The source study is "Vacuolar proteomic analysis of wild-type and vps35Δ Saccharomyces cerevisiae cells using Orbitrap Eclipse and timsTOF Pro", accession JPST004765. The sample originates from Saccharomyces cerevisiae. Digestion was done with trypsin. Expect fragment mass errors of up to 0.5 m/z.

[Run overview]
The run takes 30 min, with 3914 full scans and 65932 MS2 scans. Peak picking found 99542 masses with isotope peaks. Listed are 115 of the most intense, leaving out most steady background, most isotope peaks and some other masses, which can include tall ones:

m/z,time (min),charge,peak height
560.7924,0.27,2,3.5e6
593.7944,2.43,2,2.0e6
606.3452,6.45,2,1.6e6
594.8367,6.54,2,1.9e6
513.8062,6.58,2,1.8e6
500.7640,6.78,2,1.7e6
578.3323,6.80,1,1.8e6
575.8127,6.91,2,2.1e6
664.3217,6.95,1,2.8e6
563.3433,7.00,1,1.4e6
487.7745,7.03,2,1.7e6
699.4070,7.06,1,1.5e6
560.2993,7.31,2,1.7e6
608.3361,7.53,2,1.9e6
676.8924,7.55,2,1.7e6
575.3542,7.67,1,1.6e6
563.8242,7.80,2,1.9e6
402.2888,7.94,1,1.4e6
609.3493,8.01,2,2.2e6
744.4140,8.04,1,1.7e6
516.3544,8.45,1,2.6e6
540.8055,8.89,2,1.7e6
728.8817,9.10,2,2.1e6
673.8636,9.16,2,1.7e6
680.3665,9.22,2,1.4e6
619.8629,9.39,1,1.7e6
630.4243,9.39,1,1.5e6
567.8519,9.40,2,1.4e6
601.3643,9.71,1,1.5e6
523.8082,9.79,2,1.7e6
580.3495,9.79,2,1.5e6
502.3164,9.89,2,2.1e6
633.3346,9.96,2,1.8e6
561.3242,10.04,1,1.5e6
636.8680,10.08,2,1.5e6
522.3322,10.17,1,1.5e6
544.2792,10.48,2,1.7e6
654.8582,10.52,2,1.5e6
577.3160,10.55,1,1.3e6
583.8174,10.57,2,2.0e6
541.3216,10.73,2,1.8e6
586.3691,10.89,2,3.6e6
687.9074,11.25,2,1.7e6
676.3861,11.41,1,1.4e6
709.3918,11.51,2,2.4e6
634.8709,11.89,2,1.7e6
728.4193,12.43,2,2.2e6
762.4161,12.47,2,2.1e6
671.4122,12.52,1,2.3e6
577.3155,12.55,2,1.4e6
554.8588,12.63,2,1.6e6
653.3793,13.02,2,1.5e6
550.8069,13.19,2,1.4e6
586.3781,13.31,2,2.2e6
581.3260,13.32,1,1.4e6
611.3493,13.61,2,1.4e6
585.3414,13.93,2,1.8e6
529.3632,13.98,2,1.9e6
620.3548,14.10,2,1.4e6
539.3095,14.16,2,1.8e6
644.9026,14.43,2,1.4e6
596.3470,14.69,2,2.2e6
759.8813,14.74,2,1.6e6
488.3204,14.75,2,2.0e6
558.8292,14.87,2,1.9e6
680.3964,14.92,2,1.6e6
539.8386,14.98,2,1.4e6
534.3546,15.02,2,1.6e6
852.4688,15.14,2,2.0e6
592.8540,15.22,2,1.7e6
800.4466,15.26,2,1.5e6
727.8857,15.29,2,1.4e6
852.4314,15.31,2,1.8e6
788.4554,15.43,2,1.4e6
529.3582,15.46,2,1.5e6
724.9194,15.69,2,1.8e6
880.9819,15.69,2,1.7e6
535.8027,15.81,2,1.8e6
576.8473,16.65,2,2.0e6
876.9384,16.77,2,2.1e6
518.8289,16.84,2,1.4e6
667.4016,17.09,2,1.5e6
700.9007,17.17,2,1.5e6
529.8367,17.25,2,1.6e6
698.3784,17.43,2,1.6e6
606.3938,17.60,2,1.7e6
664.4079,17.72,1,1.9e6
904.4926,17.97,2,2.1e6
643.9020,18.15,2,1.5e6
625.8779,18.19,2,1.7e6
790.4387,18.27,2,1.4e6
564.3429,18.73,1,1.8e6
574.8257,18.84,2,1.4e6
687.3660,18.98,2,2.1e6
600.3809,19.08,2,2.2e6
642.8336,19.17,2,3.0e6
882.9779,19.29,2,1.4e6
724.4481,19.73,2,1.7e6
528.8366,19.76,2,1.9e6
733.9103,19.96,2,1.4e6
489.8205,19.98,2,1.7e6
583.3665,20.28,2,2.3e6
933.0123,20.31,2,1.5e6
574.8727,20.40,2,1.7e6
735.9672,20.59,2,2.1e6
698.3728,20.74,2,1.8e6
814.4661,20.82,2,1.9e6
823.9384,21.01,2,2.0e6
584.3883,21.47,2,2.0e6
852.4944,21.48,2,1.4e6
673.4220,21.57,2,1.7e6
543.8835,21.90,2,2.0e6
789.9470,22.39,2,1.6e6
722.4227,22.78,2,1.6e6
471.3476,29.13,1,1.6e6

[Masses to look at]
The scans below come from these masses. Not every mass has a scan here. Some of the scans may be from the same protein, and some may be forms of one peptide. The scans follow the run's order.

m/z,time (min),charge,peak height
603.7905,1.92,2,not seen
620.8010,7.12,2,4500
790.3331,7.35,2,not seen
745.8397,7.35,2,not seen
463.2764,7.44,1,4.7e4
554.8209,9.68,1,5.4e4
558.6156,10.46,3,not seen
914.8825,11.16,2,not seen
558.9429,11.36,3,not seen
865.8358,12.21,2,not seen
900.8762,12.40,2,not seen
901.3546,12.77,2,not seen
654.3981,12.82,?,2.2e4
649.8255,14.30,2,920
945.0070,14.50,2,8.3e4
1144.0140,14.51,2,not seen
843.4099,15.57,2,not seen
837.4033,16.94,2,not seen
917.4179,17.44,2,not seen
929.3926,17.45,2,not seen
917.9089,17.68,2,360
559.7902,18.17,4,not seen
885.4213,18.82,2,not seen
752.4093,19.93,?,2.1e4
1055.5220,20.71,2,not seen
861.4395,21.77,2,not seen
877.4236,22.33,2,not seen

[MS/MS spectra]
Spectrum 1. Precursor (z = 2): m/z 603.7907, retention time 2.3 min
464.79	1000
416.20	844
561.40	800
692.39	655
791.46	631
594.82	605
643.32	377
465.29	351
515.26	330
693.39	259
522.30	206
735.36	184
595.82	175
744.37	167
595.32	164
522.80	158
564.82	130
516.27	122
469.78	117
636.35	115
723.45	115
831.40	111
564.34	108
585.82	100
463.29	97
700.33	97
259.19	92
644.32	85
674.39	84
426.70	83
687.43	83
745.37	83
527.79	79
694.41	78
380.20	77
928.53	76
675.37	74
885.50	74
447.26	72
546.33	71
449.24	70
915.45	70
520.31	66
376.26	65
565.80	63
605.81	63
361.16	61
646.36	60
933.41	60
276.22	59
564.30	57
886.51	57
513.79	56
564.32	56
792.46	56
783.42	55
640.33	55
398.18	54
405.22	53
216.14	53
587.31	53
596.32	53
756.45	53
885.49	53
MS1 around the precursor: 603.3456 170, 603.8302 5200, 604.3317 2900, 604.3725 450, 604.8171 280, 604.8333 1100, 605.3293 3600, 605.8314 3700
Assigned peaks:
mz,ion
376.26,y3
463.29,y4
564.34,y5
692.39,y6
791.46,y7
928.53,y8
464.79,y8²⁺
416.20,b3
515.26,b4
643.32,b5
744.37,b6
831.40,b7
546.33,y5-H2O
674.39,y6-H2O
398.18,b3-H2O
915.45,b8-NH3
594.82,parent-H2O²⁺
516.27,b4 iso1
644.32,b5 iso1
693.39,y6 iso1
745.37,b6 iso1
792.46,y7 iso1
Sequence: YN(deam)HVQTSTQK (confidence 98%)
From: Protein YRO2 (YRO2, P38079) (or a close relative)

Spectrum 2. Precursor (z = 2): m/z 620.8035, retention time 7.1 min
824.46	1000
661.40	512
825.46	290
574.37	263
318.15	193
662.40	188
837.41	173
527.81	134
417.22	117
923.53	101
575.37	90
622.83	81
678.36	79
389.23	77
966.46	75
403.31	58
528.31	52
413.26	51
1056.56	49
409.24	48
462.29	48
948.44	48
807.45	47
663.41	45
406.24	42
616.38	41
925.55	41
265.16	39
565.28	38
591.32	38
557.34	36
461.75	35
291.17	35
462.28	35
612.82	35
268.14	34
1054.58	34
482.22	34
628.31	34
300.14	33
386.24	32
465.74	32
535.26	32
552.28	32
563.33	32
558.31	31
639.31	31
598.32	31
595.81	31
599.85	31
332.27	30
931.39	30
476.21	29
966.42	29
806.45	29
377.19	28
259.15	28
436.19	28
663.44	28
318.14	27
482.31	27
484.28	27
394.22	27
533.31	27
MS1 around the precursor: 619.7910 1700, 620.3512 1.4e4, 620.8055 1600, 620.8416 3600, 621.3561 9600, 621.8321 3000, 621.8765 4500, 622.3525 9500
Assigned peaks:
mz,ion
332.27,y2
403.31,y3
574.37,y5
661.40,y6
824.46,y7
923.53,y8
462.29,y8²⁺
1054.58,y9
527.81,y9²⁺
318.15,b3
417.22,b4
386.24,y3-NH3
557.34,y5-NH3
806.45,y7-H2O
807.45,y7-NH3
300.14,b3-H2O
389.23,a4
552.28,a5
639.31,a6
575.37,y5 iso1
662.40,y6 iso1
825.46,y7 iso1
Sequence: GEMVYSGNAK(cam)K (confidence 65%)
From: Probable ATP-dependent permease (ADP1, P25371), if the peptide is right

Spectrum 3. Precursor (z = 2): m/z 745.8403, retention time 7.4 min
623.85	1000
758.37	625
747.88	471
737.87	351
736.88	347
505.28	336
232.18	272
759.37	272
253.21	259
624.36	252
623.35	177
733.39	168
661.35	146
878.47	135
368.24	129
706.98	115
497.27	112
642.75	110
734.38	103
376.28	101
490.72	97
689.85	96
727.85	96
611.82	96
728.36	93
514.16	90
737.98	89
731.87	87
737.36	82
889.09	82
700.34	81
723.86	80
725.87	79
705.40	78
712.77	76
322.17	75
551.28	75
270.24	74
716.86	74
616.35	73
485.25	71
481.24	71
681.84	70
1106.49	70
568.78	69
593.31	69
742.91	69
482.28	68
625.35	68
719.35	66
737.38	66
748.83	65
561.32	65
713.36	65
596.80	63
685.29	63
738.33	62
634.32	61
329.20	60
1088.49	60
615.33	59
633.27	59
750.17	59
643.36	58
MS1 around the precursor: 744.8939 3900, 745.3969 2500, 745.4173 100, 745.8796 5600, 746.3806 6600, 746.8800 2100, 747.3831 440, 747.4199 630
Assigned peaks:
mz,ion
232.18,y2
505.28,y5
634.32,y6
733.39,y7
1106.49,y10
270.24,b2
514.16,b4
643.36,b5
758.37,b6
329.20,y3-H2O
616.35,y6-H2O
1088.49,y10-H2O
253.21,b2-NH3
368.24,b3-NH3
497.27,b4-NH3
615.33,a5
736.88,parent-H2O²⁺
734.38,y7 iso1
759.37,b6 iso1
Sequence: LRDEEDVEGTDGR (confidence 99%)
From: Probable ATP-dependent permease (ADP1, P25371)

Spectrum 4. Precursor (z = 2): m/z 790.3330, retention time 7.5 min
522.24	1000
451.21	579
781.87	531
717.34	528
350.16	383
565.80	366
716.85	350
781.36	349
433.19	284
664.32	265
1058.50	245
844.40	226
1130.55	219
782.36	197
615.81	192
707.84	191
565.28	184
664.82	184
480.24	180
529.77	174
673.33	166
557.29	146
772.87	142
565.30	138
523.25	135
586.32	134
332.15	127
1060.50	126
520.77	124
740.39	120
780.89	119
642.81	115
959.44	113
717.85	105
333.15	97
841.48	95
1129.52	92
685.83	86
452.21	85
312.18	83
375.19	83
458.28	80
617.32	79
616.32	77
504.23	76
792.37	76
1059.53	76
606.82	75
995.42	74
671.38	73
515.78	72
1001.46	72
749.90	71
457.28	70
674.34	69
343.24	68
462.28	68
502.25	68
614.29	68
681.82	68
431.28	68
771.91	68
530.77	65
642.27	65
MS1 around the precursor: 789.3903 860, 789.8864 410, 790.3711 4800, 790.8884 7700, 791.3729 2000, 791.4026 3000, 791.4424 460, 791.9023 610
Assigned peaks:
mz,ion
350.16,y3
451.21,y4
522.24,y5
457.28,b4
586.32,b5
844.40,b7
959.44,b8
480.24,b8²⁺
1058.50,b9
529.77,b9²⁺
1129.52,b10
565.28,b10²⁺
615.81,b11²⁺
673.33,b12²⁺
716.85,b13²⁺
332.15,y3-H2O
433.19,y4-H2O
504.23,y5-H2O
781.36,parent-H2O²⁺
452.21,y4 iso1
523.25,y5 iso1
1059.53,b9 iso1
Sequence: KAQEEEEDVATDSE (confidence 99%)
From: Protein YRO2 (YRO2, P38079)

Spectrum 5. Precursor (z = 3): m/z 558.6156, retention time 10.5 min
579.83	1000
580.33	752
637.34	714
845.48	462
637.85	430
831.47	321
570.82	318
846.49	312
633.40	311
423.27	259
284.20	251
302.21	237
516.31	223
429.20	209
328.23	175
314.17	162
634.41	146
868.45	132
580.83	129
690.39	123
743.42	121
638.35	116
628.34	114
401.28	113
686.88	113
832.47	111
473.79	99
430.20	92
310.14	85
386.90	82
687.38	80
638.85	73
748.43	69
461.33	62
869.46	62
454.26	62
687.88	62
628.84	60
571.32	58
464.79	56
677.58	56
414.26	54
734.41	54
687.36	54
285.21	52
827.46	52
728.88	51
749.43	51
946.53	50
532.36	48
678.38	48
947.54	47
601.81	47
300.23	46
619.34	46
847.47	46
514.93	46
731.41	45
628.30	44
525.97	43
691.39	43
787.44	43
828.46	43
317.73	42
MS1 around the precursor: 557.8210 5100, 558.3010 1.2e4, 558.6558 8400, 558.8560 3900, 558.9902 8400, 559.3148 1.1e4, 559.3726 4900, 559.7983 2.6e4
Assigned peaks:
mz,ion
461.33,y3
532.36,y4
633.40,y5
748.43,y6
845.48,y7
423.27,y7²⁺
946.53,y8
473.79,y8²⁺
579.83,y10²⁺
386.90,y10³⁺
637.34,y11²⁺
686.88,y12²⁺
743.42,y13²⁺
302.21,b3
401.28,b4
516.31,b5
731.41,y6-NH3
827.46,y7-H2O
570.82,y10-H2O²⁺
628.34,y11-H2O²⁺
284.20,b3-H2O
634.41,y5 iso1
846.49,y7 iso1
Sequence: TSLVDPDTPDTAK(cam)TR (confidence 70%)
From: Beta-glucan synthesis-associated protein KRE6 (KRE6, P32486), if the peptide is right

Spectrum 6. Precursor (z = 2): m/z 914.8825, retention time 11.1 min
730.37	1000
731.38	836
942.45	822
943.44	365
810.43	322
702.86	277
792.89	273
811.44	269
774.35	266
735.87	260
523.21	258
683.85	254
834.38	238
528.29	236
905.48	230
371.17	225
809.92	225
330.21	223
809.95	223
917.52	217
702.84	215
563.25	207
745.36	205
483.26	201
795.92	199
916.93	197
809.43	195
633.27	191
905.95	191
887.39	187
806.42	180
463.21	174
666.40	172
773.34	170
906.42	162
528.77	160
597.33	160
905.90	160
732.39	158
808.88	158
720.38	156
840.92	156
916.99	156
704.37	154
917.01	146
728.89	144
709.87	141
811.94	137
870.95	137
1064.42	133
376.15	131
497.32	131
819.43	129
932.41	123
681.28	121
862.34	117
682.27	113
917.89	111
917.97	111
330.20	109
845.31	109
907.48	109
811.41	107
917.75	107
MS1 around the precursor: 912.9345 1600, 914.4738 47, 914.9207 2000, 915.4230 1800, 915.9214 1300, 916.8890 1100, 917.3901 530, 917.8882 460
Assigned peaks:
mz,ion
633.27,y5
730.37,y6
845.31,y7
942.45,y8
523.21,b4
773.34,b6
887.39,b7
745.36,a6
905.95,parent-H2O²⁺
943.44,y8 iso1
Sequence: EDDYLHNPDPEEEAR (confidence 99%)
From: Beta-glucan synthesis-associated protein KRE6 (KRE6, P32486)

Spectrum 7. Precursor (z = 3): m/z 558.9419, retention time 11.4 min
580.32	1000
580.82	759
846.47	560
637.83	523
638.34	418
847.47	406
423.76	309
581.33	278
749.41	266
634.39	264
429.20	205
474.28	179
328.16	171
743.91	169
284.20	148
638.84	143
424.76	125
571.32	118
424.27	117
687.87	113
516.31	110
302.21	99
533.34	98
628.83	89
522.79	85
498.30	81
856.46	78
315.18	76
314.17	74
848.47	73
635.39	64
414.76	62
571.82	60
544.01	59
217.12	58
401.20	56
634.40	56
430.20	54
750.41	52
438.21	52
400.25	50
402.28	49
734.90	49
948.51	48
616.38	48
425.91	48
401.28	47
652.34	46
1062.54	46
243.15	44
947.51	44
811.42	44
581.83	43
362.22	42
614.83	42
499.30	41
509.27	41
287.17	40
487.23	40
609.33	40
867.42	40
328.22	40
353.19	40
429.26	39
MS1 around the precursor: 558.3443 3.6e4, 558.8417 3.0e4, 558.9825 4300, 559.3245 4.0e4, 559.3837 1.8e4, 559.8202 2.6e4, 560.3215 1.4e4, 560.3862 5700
Assigned peaks:
mz,ion
533.34,y4
634.39,y5
749.41,y6
846.47,y7
423.76,y7²⁺
947.51,y8
474.28,y8²⁺
1062.54,y9
580.32,y10²⁺
637.83,y11²⁺
743.91,y13²⁺
302.21,b3
401.20,b4
516.31,b5
616.38,y5-H2O
522.79,y9-H2O²⁺
571.32,y10-H2O²⁺
628.83,y11-H2O²⁺
284.20,b3-H2O
498.30,b5-H2O
811.42,b8-H2O
750.41,y6 iso1
Sequence: TSLVDPDTPDTAK(cm)TR (confidence 70%)
From: Beta-glucan synthesis-associated protein KRE6 (KRE6, P32486), if the peptide is right

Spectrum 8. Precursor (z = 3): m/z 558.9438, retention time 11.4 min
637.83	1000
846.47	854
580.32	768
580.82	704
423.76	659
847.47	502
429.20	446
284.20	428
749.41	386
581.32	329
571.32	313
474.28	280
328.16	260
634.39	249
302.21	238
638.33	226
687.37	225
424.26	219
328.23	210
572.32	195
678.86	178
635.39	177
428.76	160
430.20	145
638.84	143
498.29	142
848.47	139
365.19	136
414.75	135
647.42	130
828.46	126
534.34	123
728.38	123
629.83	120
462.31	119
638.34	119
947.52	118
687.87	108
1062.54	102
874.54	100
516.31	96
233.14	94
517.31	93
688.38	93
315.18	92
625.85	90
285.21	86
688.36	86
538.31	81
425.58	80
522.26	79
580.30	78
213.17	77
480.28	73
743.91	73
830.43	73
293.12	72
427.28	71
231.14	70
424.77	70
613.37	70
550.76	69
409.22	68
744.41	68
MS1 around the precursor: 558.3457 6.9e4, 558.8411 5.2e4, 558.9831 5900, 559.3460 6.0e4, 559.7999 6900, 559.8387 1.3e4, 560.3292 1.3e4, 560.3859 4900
Assigned peaks:
mz,ion
462.31,y3
634.39,y5
749.41,y6
846.47,y7
423.76,y7²⁺
947.52,y8
474.28,y8²⁺
1062.54,y9
580.32,y10²⁺
637.83,y11²⁺
687.37,y12²⁺
743.91,y13²⁺
302.21,b3
516.31,b5
613.37,b6
728.38,b7
284.20,b3-H2O
498.29,b5-H2O
847.47,y7 iso1
Sequence: TSLVDPDTPDTAK(cm)TR (confidence 70%)
From: Beta-glucan synthesis-associated protein KRE6 (KRE6, P32486), if the peptide is right

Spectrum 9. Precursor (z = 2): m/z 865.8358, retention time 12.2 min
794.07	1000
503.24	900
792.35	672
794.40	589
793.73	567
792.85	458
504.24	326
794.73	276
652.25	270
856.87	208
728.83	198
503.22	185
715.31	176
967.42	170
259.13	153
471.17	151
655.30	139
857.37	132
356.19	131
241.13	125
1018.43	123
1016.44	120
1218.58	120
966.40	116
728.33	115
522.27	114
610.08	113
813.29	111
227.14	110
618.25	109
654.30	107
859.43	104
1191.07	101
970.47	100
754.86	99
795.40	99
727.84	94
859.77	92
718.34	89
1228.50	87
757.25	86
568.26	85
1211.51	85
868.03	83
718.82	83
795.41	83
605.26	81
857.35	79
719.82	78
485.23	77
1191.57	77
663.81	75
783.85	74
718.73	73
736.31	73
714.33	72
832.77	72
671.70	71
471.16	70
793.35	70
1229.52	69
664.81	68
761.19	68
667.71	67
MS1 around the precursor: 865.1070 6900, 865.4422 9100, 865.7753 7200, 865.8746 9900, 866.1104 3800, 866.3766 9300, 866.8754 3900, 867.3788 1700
Assigned peaks:
mz,ion
503.24,y4
618.25,y5
715.31,y6
966.40,y8
259.13,b2
652.25,b5
1016.44,b8
1228.50,b10
485.23,y4-H2O
241.13,b2-H2O
356.19,b3-H2O
471.17,b4-H2O
1211.51,b10-NH3
727.84,b12²⁺ or y12-H2O²⁺
792.35,b13²⁺ or y13-H2O²⁺
856.87,parent-H2O²⁺
504.24,y4 iso1
1229.52,b10 iso1
Sequence: EEDDYLHNPDPEEE (confidence 99%)
From: Beta-glucan synthesis-associated protein KRE6 (KRE6, P32486)

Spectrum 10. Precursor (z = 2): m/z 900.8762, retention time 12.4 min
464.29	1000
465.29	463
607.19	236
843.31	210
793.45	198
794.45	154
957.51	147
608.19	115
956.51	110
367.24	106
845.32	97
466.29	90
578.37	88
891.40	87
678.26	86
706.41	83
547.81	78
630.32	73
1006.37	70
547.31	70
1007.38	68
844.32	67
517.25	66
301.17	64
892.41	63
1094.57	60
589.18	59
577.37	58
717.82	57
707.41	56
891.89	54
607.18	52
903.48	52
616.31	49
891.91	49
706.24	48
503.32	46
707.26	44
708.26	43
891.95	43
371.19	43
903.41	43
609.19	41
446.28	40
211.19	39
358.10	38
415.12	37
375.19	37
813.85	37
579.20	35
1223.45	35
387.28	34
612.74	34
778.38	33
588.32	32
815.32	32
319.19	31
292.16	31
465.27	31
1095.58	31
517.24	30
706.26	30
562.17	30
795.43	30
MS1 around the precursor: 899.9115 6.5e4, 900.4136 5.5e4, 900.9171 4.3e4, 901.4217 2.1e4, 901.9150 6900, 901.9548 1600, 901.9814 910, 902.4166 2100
Assigned peaks:
mz,ion
367.24,y3
464.29,y4
577.37,y5
706.41,y6
793.45,y7
956.51,y8
547.31,y9²⁺
609.19,b6
708.26,b7
845.32,b8
446.28,y4-H2O
891.89,parent-H2O²⁺
465.27,y4 iso1
707.26,y6 iso1
Sequence: CESGECVHYSEIPGYK (confidence 99%)
From: Probable ATP-dependent permease (ADP1, P25371)

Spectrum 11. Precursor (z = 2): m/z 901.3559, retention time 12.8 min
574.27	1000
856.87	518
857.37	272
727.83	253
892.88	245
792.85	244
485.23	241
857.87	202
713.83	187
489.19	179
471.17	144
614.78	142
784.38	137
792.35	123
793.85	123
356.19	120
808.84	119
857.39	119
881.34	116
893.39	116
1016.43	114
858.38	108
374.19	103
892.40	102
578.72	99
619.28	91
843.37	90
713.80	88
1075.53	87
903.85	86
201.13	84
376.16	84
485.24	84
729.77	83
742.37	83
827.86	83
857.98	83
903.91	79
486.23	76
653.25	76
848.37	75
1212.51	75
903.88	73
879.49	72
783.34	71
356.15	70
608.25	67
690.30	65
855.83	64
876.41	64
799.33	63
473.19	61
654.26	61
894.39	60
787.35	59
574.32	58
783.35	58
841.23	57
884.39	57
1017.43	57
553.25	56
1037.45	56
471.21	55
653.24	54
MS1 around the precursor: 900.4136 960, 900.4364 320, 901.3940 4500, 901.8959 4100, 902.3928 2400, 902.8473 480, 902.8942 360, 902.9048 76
Relative to scan 9, this peptide measures about 71.04 Da heavier. Shared peaks include that scan's b8. Shifted by that mass: that scan's y4 to 574.27 (y5 here), y8 to 1037.45 (y9 here).
Assigned peaks:
mz,ion
574.27,y5
1037.45,y9
374.19,b3
489.19,b4
1016.43,b8
614.78,b10²⁺
727.83,b12²⁺
792.35,b13²⁺
856.87,b14²⁺
201.13,y2-H2O
356.19,b3-H2O
471.17,b4-H2O
884.39,b7-H2O
892.40,parent-H2O²⁺
1017.43,b8 iso1
Sequence: EEDDYLHNPDPEEEA (confidence 99%)
From: Beta-glucan synthesis-associated protein KRE6 (KRE6, P32486)

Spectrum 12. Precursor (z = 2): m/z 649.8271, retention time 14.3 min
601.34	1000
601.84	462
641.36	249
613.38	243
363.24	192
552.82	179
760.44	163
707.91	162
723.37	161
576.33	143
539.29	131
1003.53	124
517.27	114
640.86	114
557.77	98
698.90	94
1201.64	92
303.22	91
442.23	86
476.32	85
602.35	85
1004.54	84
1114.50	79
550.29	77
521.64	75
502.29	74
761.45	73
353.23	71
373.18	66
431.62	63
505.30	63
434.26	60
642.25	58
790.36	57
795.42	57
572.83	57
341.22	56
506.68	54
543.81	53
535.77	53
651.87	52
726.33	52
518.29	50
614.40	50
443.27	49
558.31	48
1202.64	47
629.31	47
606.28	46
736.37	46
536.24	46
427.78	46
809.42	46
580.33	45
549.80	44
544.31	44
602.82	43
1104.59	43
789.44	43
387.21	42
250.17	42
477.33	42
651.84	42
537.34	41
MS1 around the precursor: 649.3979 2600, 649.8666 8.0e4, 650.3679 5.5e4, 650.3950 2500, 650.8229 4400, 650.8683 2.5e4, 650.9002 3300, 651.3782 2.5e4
Assigned peaks:
mz,ion
363.24,y3
476.32,y4
613.38,y5
760.44,y6
1003.53,y9
502.29,y9²⁺
1104.59,y10
552.82,y10²⁺
1201.64,y11
601.34,y11²⁺
353.23,b4
539.29,b6
795.42,a8
640.86,parent-H2O²⁺
614.40,y5 iso1
761.45,y6 iso1
1004.54,y9 iso1
1202.64,y11 iso1
Sequence: PPTGADFHITSR (confidence 99%)
From: Protein YRO2 (YRO2, P38079) (or a close relative)

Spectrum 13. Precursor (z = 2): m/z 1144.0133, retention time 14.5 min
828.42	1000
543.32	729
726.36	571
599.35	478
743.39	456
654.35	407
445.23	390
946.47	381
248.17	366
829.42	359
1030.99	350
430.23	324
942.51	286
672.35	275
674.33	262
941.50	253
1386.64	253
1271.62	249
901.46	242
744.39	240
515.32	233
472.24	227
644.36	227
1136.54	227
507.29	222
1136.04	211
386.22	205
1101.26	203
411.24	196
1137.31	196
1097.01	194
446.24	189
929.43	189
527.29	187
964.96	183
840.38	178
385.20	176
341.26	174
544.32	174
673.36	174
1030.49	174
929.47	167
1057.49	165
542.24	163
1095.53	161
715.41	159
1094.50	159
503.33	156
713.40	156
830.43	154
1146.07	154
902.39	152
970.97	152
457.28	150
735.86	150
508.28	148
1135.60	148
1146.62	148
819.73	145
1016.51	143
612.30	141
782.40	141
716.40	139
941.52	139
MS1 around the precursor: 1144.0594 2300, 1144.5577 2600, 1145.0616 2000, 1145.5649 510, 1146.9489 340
Assigned peaks:
mz,ion
248.17,y2
385.20,y3
599.35,y5
713.40,y6
828.42,y7
941.50,y8
1271.62,y11
1386.64,y12
929.43,y17²⁺
1030.49,y19²⁺
430.23,b4
543.32,b5
672.35,b6
743.39,b7
901.46,b9
1016.51,b10
654.35,b6-H2O
726.36,b7-NH3
782.40,b8-H2O
515.32,a5
644.36,a6
715.41,a7
544.32,b5 iso1
829.42,y7 iso1
902.39,b9 iso1
Sequence: NISDLEAGTDTNDIDNTIHQT (confidence 99%)
From: Probable ATP-dependent permease (ADP1, P25371)

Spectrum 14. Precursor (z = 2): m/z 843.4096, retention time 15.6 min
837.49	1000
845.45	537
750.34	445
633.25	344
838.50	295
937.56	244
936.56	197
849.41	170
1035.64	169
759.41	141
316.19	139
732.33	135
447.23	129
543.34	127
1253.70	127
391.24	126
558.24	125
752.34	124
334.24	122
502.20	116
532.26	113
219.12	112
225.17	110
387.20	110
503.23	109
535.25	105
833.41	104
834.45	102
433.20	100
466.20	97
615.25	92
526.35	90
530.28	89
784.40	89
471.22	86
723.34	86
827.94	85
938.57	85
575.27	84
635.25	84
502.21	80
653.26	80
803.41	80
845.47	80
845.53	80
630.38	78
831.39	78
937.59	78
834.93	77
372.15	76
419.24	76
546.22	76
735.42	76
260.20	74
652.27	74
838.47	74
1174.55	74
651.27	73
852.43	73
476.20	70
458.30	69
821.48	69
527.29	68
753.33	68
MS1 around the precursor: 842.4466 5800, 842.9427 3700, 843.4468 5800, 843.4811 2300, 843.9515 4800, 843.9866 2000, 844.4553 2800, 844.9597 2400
Assigned peaks:
mz,ion
526.35,y4
837.49,y7
419.24,y7²⁺
936.56,y8
1035.64,y9
1253.70,y11
735.42,y13²⁺
433.20,b4
651.27,b6
750.34,b7
849.41,b8
723.34,y6-NH3
502.20,b5-H2O
633.25,b6-H2O
732.33,b7-H2O
831.39,b8-H2O
821.48,a8
838.47,y7 iso1
Sequence: DTDTSMVVPVDTHIR (confidence 90%)
From: Cytochrome c oxidase subunit 2 (COX2, P00410)

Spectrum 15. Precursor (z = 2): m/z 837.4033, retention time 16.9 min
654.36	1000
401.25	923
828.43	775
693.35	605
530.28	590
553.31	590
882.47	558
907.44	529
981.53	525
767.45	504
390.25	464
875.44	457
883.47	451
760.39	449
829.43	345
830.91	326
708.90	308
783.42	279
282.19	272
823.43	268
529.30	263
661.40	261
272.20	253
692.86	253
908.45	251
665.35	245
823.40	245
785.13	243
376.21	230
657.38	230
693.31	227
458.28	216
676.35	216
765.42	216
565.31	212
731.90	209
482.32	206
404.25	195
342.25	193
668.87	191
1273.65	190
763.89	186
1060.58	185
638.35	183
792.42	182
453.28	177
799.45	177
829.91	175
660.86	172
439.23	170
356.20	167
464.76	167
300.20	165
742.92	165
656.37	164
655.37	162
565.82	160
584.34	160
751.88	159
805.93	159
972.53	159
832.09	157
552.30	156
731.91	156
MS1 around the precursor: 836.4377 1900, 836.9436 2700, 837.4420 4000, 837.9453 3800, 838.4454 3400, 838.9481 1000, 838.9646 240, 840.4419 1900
Assigned peaks:
mz,ion
390.25,y3
553.31,y4
654.36,y5
767.45,y6
882.47,y7
981.53,y8
1273.65,y10
272.20,b3
401.25,b4
530.28,b5
693.35,b6
792.42,b7
907.44,b8
665.35,a6
828.43,parent-H2O²⁺
655.37,y5 iso1
908.45,b8 iso1
Sequence: TLGEEYVDLTYTNR (confidence 99%)
From: Peroxisome biogenesis factor 10 (PEX10, Q05568)

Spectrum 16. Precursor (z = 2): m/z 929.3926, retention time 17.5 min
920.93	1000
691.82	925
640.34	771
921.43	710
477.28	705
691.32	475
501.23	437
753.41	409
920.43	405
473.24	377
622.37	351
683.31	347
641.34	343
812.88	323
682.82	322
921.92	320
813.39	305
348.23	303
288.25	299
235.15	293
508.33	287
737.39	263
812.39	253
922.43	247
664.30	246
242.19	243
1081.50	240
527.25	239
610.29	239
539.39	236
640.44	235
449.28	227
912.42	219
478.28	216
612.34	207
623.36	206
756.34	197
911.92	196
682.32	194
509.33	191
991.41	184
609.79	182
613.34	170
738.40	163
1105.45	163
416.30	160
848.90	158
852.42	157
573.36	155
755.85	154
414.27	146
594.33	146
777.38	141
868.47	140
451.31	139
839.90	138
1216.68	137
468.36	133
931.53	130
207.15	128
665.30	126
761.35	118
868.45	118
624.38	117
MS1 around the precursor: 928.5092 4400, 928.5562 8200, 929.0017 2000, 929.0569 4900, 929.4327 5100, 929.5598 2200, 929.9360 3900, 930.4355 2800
Assigned peaks:
mz,ion
288.25,y2
451.31,y3
508.33,y4
622.37,y5
737.39,y6
852.42,y7
991.41,y8
1105.45,y9
609.79,y10²⁺
691.32,y11²⁺
755.85,y12²⁺
812.39,y13²⁺
235.15,b2
348.23,b3
477.28,b4
640.34,b5
753.41,b6
207.15,a2
449.28,a4
612.34,a5
920.43,parent-H2O²⁺
478.28,b4 iso1
738.40,y6 iso1
Sequence: YAIEYLNDDDNGYIR with an aluminium ion in place of three protons (+23.958 Da); the site is not settled (confidence 90%)
From: Beta-glucan synthesis-associated protein KRE6 (KRE6, P32486) (or a close relative)

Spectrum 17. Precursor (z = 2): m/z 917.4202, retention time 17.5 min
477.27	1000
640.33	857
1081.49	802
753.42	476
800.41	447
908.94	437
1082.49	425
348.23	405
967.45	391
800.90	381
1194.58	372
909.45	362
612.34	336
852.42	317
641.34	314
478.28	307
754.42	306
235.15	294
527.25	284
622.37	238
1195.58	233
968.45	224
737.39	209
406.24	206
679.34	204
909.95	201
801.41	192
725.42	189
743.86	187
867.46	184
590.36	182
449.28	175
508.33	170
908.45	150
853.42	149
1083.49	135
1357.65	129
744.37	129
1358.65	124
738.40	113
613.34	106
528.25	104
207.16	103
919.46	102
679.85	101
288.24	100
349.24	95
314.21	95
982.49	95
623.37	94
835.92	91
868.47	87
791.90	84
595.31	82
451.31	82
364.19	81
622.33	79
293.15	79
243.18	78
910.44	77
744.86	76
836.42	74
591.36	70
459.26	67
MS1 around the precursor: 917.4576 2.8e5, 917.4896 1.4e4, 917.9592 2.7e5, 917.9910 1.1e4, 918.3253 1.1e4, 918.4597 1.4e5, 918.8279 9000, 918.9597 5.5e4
Compared with scan 16, the neutral mass is about 23.94 Da lighter. Shared peaks include scan 16's b4, b5, b6, y2, y3, y4, y6 and y7. Moved by the same mass, divided by the ion's charge: that scan's y8 to 967.45, y9 to 1081.49, y11²⁺ to 679.34, y12²⁺ to 743.86, y13²⁺ to 800.41.
Assigned peaks:
mz,ion
288.24,y2
451.31,y3
508.33,y4
737.39,y6
852.42,y7
967.45,y8
1081.49,y9
1194.58,y10
1357.65,y11
679.34,y11²⁺
743.86,y12²⁺
800.41,y13²⁺
835.92,y14²⁺
235.15,b2
348.23,b3
477.27,b4
640.33,b5
753.42,b6
867.46,b7
982.49,b8
459.26,b4-H2O
207.16,a2
449.28,a4
612.34,a5
725.42,a6
622.37,y5 or b5-H2O
908.45,parent-H2O²⁺
478.28,b4 iso1
641.34,b5 iso1
738.40,y6 iso1
853.42,y7 iso1
868.47,b7 iso1
968.45,y8 iso1
1082.49,y9 iso1
1195.58,y10 iso1
1358.65,y11 iso1
Sequence: YAIEYLNDDDNGYIR (confidence 99%)
From: Beta-glucan synthesis-associated protein KRE6 (KRE6, P32486) (or a close relative)

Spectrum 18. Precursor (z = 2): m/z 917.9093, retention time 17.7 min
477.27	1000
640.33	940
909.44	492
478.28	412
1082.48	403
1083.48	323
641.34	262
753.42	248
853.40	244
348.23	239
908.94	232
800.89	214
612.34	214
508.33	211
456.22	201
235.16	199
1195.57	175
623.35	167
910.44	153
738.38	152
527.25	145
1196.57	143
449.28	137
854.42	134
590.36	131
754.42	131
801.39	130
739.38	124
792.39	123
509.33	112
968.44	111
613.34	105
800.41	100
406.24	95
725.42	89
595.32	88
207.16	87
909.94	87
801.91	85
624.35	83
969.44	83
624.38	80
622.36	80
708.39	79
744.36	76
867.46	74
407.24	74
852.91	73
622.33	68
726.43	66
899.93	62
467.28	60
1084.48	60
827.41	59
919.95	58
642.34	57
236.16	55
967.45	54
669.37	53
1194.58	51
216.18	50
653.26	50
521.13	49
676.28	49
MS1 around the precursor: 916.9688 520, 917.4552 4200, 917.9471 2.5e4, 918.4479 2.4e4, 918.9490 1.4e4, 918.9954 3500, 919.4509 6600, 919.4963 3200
Relative to scan 17, this peptide measures about 0.98 Da heavier. Shared peaks include that scan's b3, b4, b5, b6, b7, y4, y12²⁺ and y13²⁺.
Assigned peaks:
mz,ion
508.33,y4
623.35,y5
738.38,y6
853.40,y7
968.44,y8
1082.48,y9
1195.57,y10
744.36,y12²⁺
800.89,y13²⁺
235.16,b2
348.23,b3
477.27,b4
640.33,b5
753.42,b6
867.46,b7
827.41,y14-H2O²⁺
622.36,b5-H2O
1194.58,b10-H2O
207.16,a2
449.28,a4
612.34,a5
725.42,a6
908.94,parent-H2O²⁺
478.28,b4 iso1
624.35,y5 iso1
641.34,b5 iso1
754.42,b6 iso1
854.42,y7 iso1
969.44,y8 iso1
1083.48,y9 iso1
1196.57,y10 iso1
Sequence: YAIEYLNDDDN(deam)GYIR (confidence 95%)
From: Beta-glucan synthesis-associated protein KRE6 (KRE6, P32486) (or a close relative)

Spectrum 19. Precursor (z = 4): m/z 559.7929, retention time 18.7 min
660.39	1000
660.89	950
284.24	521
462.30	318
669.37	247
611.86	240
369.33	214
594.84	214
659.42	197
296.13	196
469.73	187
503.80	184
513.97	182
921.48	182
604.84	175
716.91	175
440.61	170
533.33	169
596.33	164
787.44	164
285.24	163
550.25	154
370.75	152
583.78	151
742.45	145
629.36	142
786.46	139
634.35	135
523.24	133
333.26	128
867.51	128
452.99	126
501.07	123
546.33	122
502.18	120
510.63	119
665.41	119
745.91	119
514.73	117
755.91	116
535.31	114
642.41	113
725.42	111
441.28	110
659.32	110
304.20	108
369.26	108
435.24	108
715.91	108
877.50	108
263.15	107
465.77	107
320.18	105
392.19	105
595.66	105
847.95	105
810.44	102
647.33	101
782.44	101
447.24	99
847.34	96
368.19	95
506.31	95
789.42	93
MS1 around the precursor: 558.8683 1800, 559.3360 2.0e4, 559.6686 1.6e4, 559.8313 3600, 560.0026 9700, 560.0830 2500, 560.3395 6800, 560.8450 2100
Assigned peaks:
mz,ion
333.26,y2
462.30,y3
533.33,y4
786.46,y7
611.86,y11²⁺
660.39,y12²⁺
789.42,y14²⁺
284.24,b3
659.42,b6
Sequence: LGLIFDEEPAEHVGPVAEK(cm)K (confidence 70%) or LGLIFDEEPAEHVGPVAEKK(cm) (confidence 5%)
From: Protein YRO2 (YRO2, P38079), if the peptide is right

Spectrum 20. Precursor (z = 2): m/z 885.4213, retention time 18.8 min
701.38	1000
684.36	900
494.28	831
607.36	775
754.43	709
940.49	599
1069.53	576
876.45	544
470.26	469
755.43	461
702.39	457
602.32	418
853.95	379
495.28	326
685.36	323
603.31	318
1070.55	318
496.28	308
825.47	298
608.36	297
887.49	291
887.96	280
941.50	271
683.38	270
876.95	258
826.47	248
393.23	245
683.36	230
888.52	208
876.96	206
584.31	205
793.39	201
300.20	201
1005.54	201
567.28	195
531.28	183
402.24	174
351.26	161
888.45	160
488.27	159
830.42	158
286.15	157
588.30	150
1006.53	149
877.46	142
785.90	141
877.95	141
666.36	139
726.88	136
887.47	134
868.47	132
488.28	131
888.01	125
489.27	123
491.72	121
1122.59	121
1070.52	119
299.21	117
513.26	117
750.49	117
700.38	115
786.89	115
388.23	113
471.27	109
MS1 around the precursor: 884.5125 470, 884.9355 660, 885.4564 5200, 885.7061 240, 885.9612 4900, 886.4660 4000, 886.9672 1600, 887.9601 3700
Assigned peaks:
mz,ion
393.23,y3
494.28,y4
607.36,y5
754.43,y6
825.47,y7
940.49,y8
1069.53,y9
793.39,y14²⁺
300.20,b3
488.27,b5
602.32,b6
701.38,b7
830.42,b8
470.26,b5-H2O
584.31,b6-H2O
683.38,b7-H2O
684.36,b7-NH3
876.45,parent-H2O²⁺
471.27,b5-H2O iso1
495.28,y4 iso1
608.36,y5 iso1
685.36,b7-NH3 iso1
702.39,b7 iso1
941.50,y8 iso1
1070.52,y9 iso1
Sequence: ALDSTNVEDAFLTM(ox)AR (confidence 99%)
From: GTP-binding protein YPT1 (YPT1, P01123)

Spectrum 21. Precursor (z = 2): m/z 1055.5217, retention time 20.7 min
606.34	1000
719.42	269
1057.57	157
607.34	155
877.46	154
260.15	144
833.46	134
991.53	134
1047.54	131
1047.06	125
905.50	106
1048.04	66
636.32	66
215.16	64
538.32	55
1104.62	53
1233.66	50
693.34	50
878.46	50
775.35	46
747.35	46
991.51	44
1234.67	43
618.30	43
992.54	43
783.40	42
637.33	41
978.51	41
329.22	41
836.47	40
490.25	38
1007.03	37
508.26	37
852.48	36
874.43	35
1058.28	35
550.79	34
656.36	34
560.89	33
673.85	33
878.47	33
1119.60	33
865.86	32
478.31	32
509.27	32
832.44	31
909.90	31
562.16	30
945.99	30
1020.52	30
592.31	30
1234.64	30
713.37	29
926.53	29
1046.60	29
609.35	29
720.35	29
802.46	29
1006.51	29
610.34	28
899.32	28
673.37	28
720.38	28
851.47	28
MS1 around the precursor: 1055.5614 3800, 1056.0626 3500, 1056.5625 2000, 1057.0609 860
Assigned peaks:
mz,ion
509.27,y4
606.34,y5
719.42,y6
833.46,y7
991.53,y9
1104.62,y10
1233.66,y11
673.85,y12²⁺
852.48,y16²⁺
260.15,b2
508.26,b4
636.32,b5
693.34,b6
877.46,b8
1006.51,b9
1119.60,b10
215.16,y2-NH3
490.25,b4-H2O
618.30,b5-H2O
747.35,b7-NH3
978.51,a9
1046.60,parent-H2O²⁺
607.34,y5 iso1
720.35,y6 iso1
878.46,b8 iso1
992.54,y9 iso1
1234.64,y11 iso1
Sequence: VC(cam)FTQGALEISANLPNYGR (confidence 99%)
From: Beta-glucan synthesis-associated protein KRE6 (KRE6, P32486)

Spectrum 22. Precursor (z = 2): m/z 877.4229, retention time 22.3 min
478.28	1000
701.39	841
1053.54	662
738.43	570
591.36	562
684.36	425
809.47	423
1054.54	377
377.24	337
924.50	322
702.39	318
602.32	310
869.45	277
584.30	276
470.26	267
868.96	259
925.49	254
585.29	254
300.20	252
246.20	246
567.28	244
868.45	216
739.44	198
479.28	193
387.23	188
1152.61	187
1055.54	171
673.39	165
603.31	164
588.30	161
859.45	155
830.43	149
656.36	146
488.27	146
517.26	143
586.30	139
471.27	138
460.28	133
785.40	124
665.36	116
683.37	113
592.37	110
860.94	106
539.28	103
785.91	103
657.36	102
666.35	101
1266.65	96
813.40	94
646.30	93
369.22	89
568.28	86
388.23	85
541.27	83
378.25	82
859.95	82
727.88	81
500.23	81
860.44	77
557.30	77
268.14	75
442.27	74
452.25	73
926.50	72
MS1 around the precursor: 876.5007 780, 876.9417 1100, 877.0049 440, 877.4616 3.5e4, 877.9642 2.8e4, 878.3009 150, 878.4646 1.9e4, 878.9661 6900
Relative to scan 20, the neutral mass is about 16.00 Da lighter. Shared peaks include scan 20's b3, b5, b6, b7 and b8. Moved by the same mass: that scan's y3 to 377.24, y4 to 478.28, y5 to 591.36, y6 to 738.43, y7 to 809.47.
Assigned peaks:
mz,ion
246.20,y2
377.24,y3
478.28,y4
591.36,y5
738.43,y6
809.47,y7
924.50,y8
1053.54,y9
1152.61,y10
1266.65,y11
727.88,y13²⁺
785.40,y14²⁺
300.20,b3
387.23,b4
488.27,b5
602.32,b6
701.39,b7
830.43,b8
369.22,b4-H2O
470.26,b5-H2O
584.30,b6-H2O
683.37,b7-H2O
813.40,b8-NH3
673.39,a7
460.28,a5 or y4-H2O
684.36,b7-NH3 or y12²⁺
868.45,parent-H2O²⁺
378.25,y3 iso1
479.28,y4 iso1
592.37,y5 iso1
603.31,b6 iso1
702.39,b7 iso1
739.44,y6 iso1
1054.54,y9 iso1
Sequence: ALDSTNVEDAFLTMAR (confidence 99%)
From: GTP-binding protein YPT1 (YPT1, P01123)

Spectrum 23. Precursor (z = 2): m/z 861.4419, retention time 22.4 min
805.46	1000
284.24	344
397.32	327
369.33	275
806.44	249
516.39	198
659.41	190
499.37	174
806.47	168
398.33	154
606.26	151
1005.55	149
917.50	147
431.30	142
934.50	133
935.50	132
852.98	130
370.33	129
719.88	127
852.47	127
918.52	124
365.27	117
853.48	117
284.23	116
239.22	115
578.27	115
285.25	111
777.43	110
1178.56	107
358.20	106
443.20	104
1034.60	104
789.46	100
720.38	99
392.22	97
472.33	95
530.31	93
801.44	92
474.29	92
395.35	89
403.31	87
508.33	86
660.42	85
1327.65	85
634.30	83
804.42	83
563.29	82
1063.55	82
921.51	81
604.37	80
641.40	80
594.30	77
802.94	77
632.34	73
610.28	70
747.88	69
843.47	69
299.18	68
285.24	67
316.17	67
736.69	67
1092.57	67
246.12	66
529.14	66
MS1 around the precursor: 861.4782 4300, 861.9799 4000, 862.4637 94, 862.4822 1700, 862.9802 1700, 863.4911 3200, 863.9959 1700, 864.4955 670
Assigned peaks:
mz,ion
508.33,y5
805.46,y8
403.31,y8²⁺
934.50,y9
1063.55,y10
1178.56,y11
719.88,y13²⁺
284.24,b3
397.32,b4
659.41,b6
917.50,b8
802.94,b15²⁺
641.40,b6-H2O
369.33,a4
516.39,a5
852.47,parent-H2O²⁺
660.42,b6 iso1
806.44,y8 iso1
Sequence: LGLIFDEEPAEHVGPV (confidence 99%)
From: Protein YRO2 (YRO2, P38079)

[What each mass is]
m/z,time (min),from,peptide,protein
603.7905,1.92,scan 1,YN(deam)HVQTSTQK,YRO2 (or a close relative)
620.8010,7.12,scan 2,GEMVYSGNAK(cam)K (uncertain),"ADP1, if the peptide is right"
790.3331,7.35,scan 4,KAQEEEEDVATDSE,YRO2
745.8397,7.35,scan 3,LRDEEDVEGTDGR,ADP1
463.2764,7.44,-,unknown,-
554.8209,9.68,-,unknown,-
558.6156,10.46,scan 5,TSLVDPDTPDTAK(cam)TR (uncertain),"KRE6, if the peptide is right"
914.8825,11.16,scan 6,EDDYLHNPDPEEEAR,KRE6
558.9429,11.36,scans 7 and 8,TSLVDPDTPDTAK(cm)TR (uncertain),"KRE6, if the peptide is right"
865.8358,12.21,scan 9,EEDDYLHNPDPEEE,KRE6
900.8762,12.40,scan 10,CESGECVHYSEIPGYK,ADP1
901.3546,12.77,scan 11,EEDDYLHNPDPEEEA,KRE6
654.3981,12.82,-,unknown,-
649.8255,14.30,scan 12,PPTGADFHITSR,YRO2 (or a close relative)
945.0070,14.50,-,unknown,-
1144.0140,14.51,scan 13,NISDLEAGTDTNDIDNTIHQT,ADP1
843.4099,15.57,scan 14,DTDTSMVVPVDTHIR,COX2
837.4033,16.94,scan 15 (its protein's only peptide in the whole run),TLGEEYVDLTYTNR,PEX10 (rests on one peptide)
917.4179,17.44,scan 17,YAIEYLNDDDNGYIR,KRE6 (or a close relative)
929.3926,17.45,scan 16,"YAIEYLNDDDNGYIR plus an aluminium ion in place of three protons (+23.958 Da), site not determined",KRE6 (or a close relative)
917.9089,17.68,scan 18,YAIEYLNDDDN(deam)GYIR,KRE6 (or a close relative)
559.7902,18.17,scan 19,LGLIFDEEPAEHVGPVAEK(cm)K (uncertain),"YRO2, if the peptide is right"
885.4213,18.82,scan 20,ALDSTNVEDAFLTM(ox)AR,YPT1
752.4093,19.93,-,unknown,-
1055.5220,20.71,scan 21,VC(cam)FTQGALEISANLPNYGR,KRE6
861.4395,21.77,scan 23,LGLIFDEEPAEHVGPV,YRO2
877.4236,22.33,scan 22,ALDSTNVEDAFLTMAR,YPT1

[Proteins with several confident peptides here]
- Scans 1, 4, 12 and 23: 4 peptides of Protein YRO2 (YRO2, P38079). These scans cover residues 20-31, 95-104, 268-283 and 331-344 of its 344 residues. 2 of the peptides could also come from a close relative. Scan 19 may belong here too.
- Scans 3, 10 and 13: 3 peptides of Probable ATP-dependent permease (ADP1, P25371). These scans cover residues 296-311, 657-677 and 704-716 of its 1049 residues. Scan 2 may belong here too.
- Scans 6, 9, 11, 16, 17, 18 and 21: 5 peptides of Beta-glucan synthesis-associated protein KRE6 (KRE6, P32486). These scans cover residues 217-232, 402-420 and 579-593 of its 720 residues. 1 of the peptides could also come from a close relative. Scans 5, 7 and 8 may belong here too.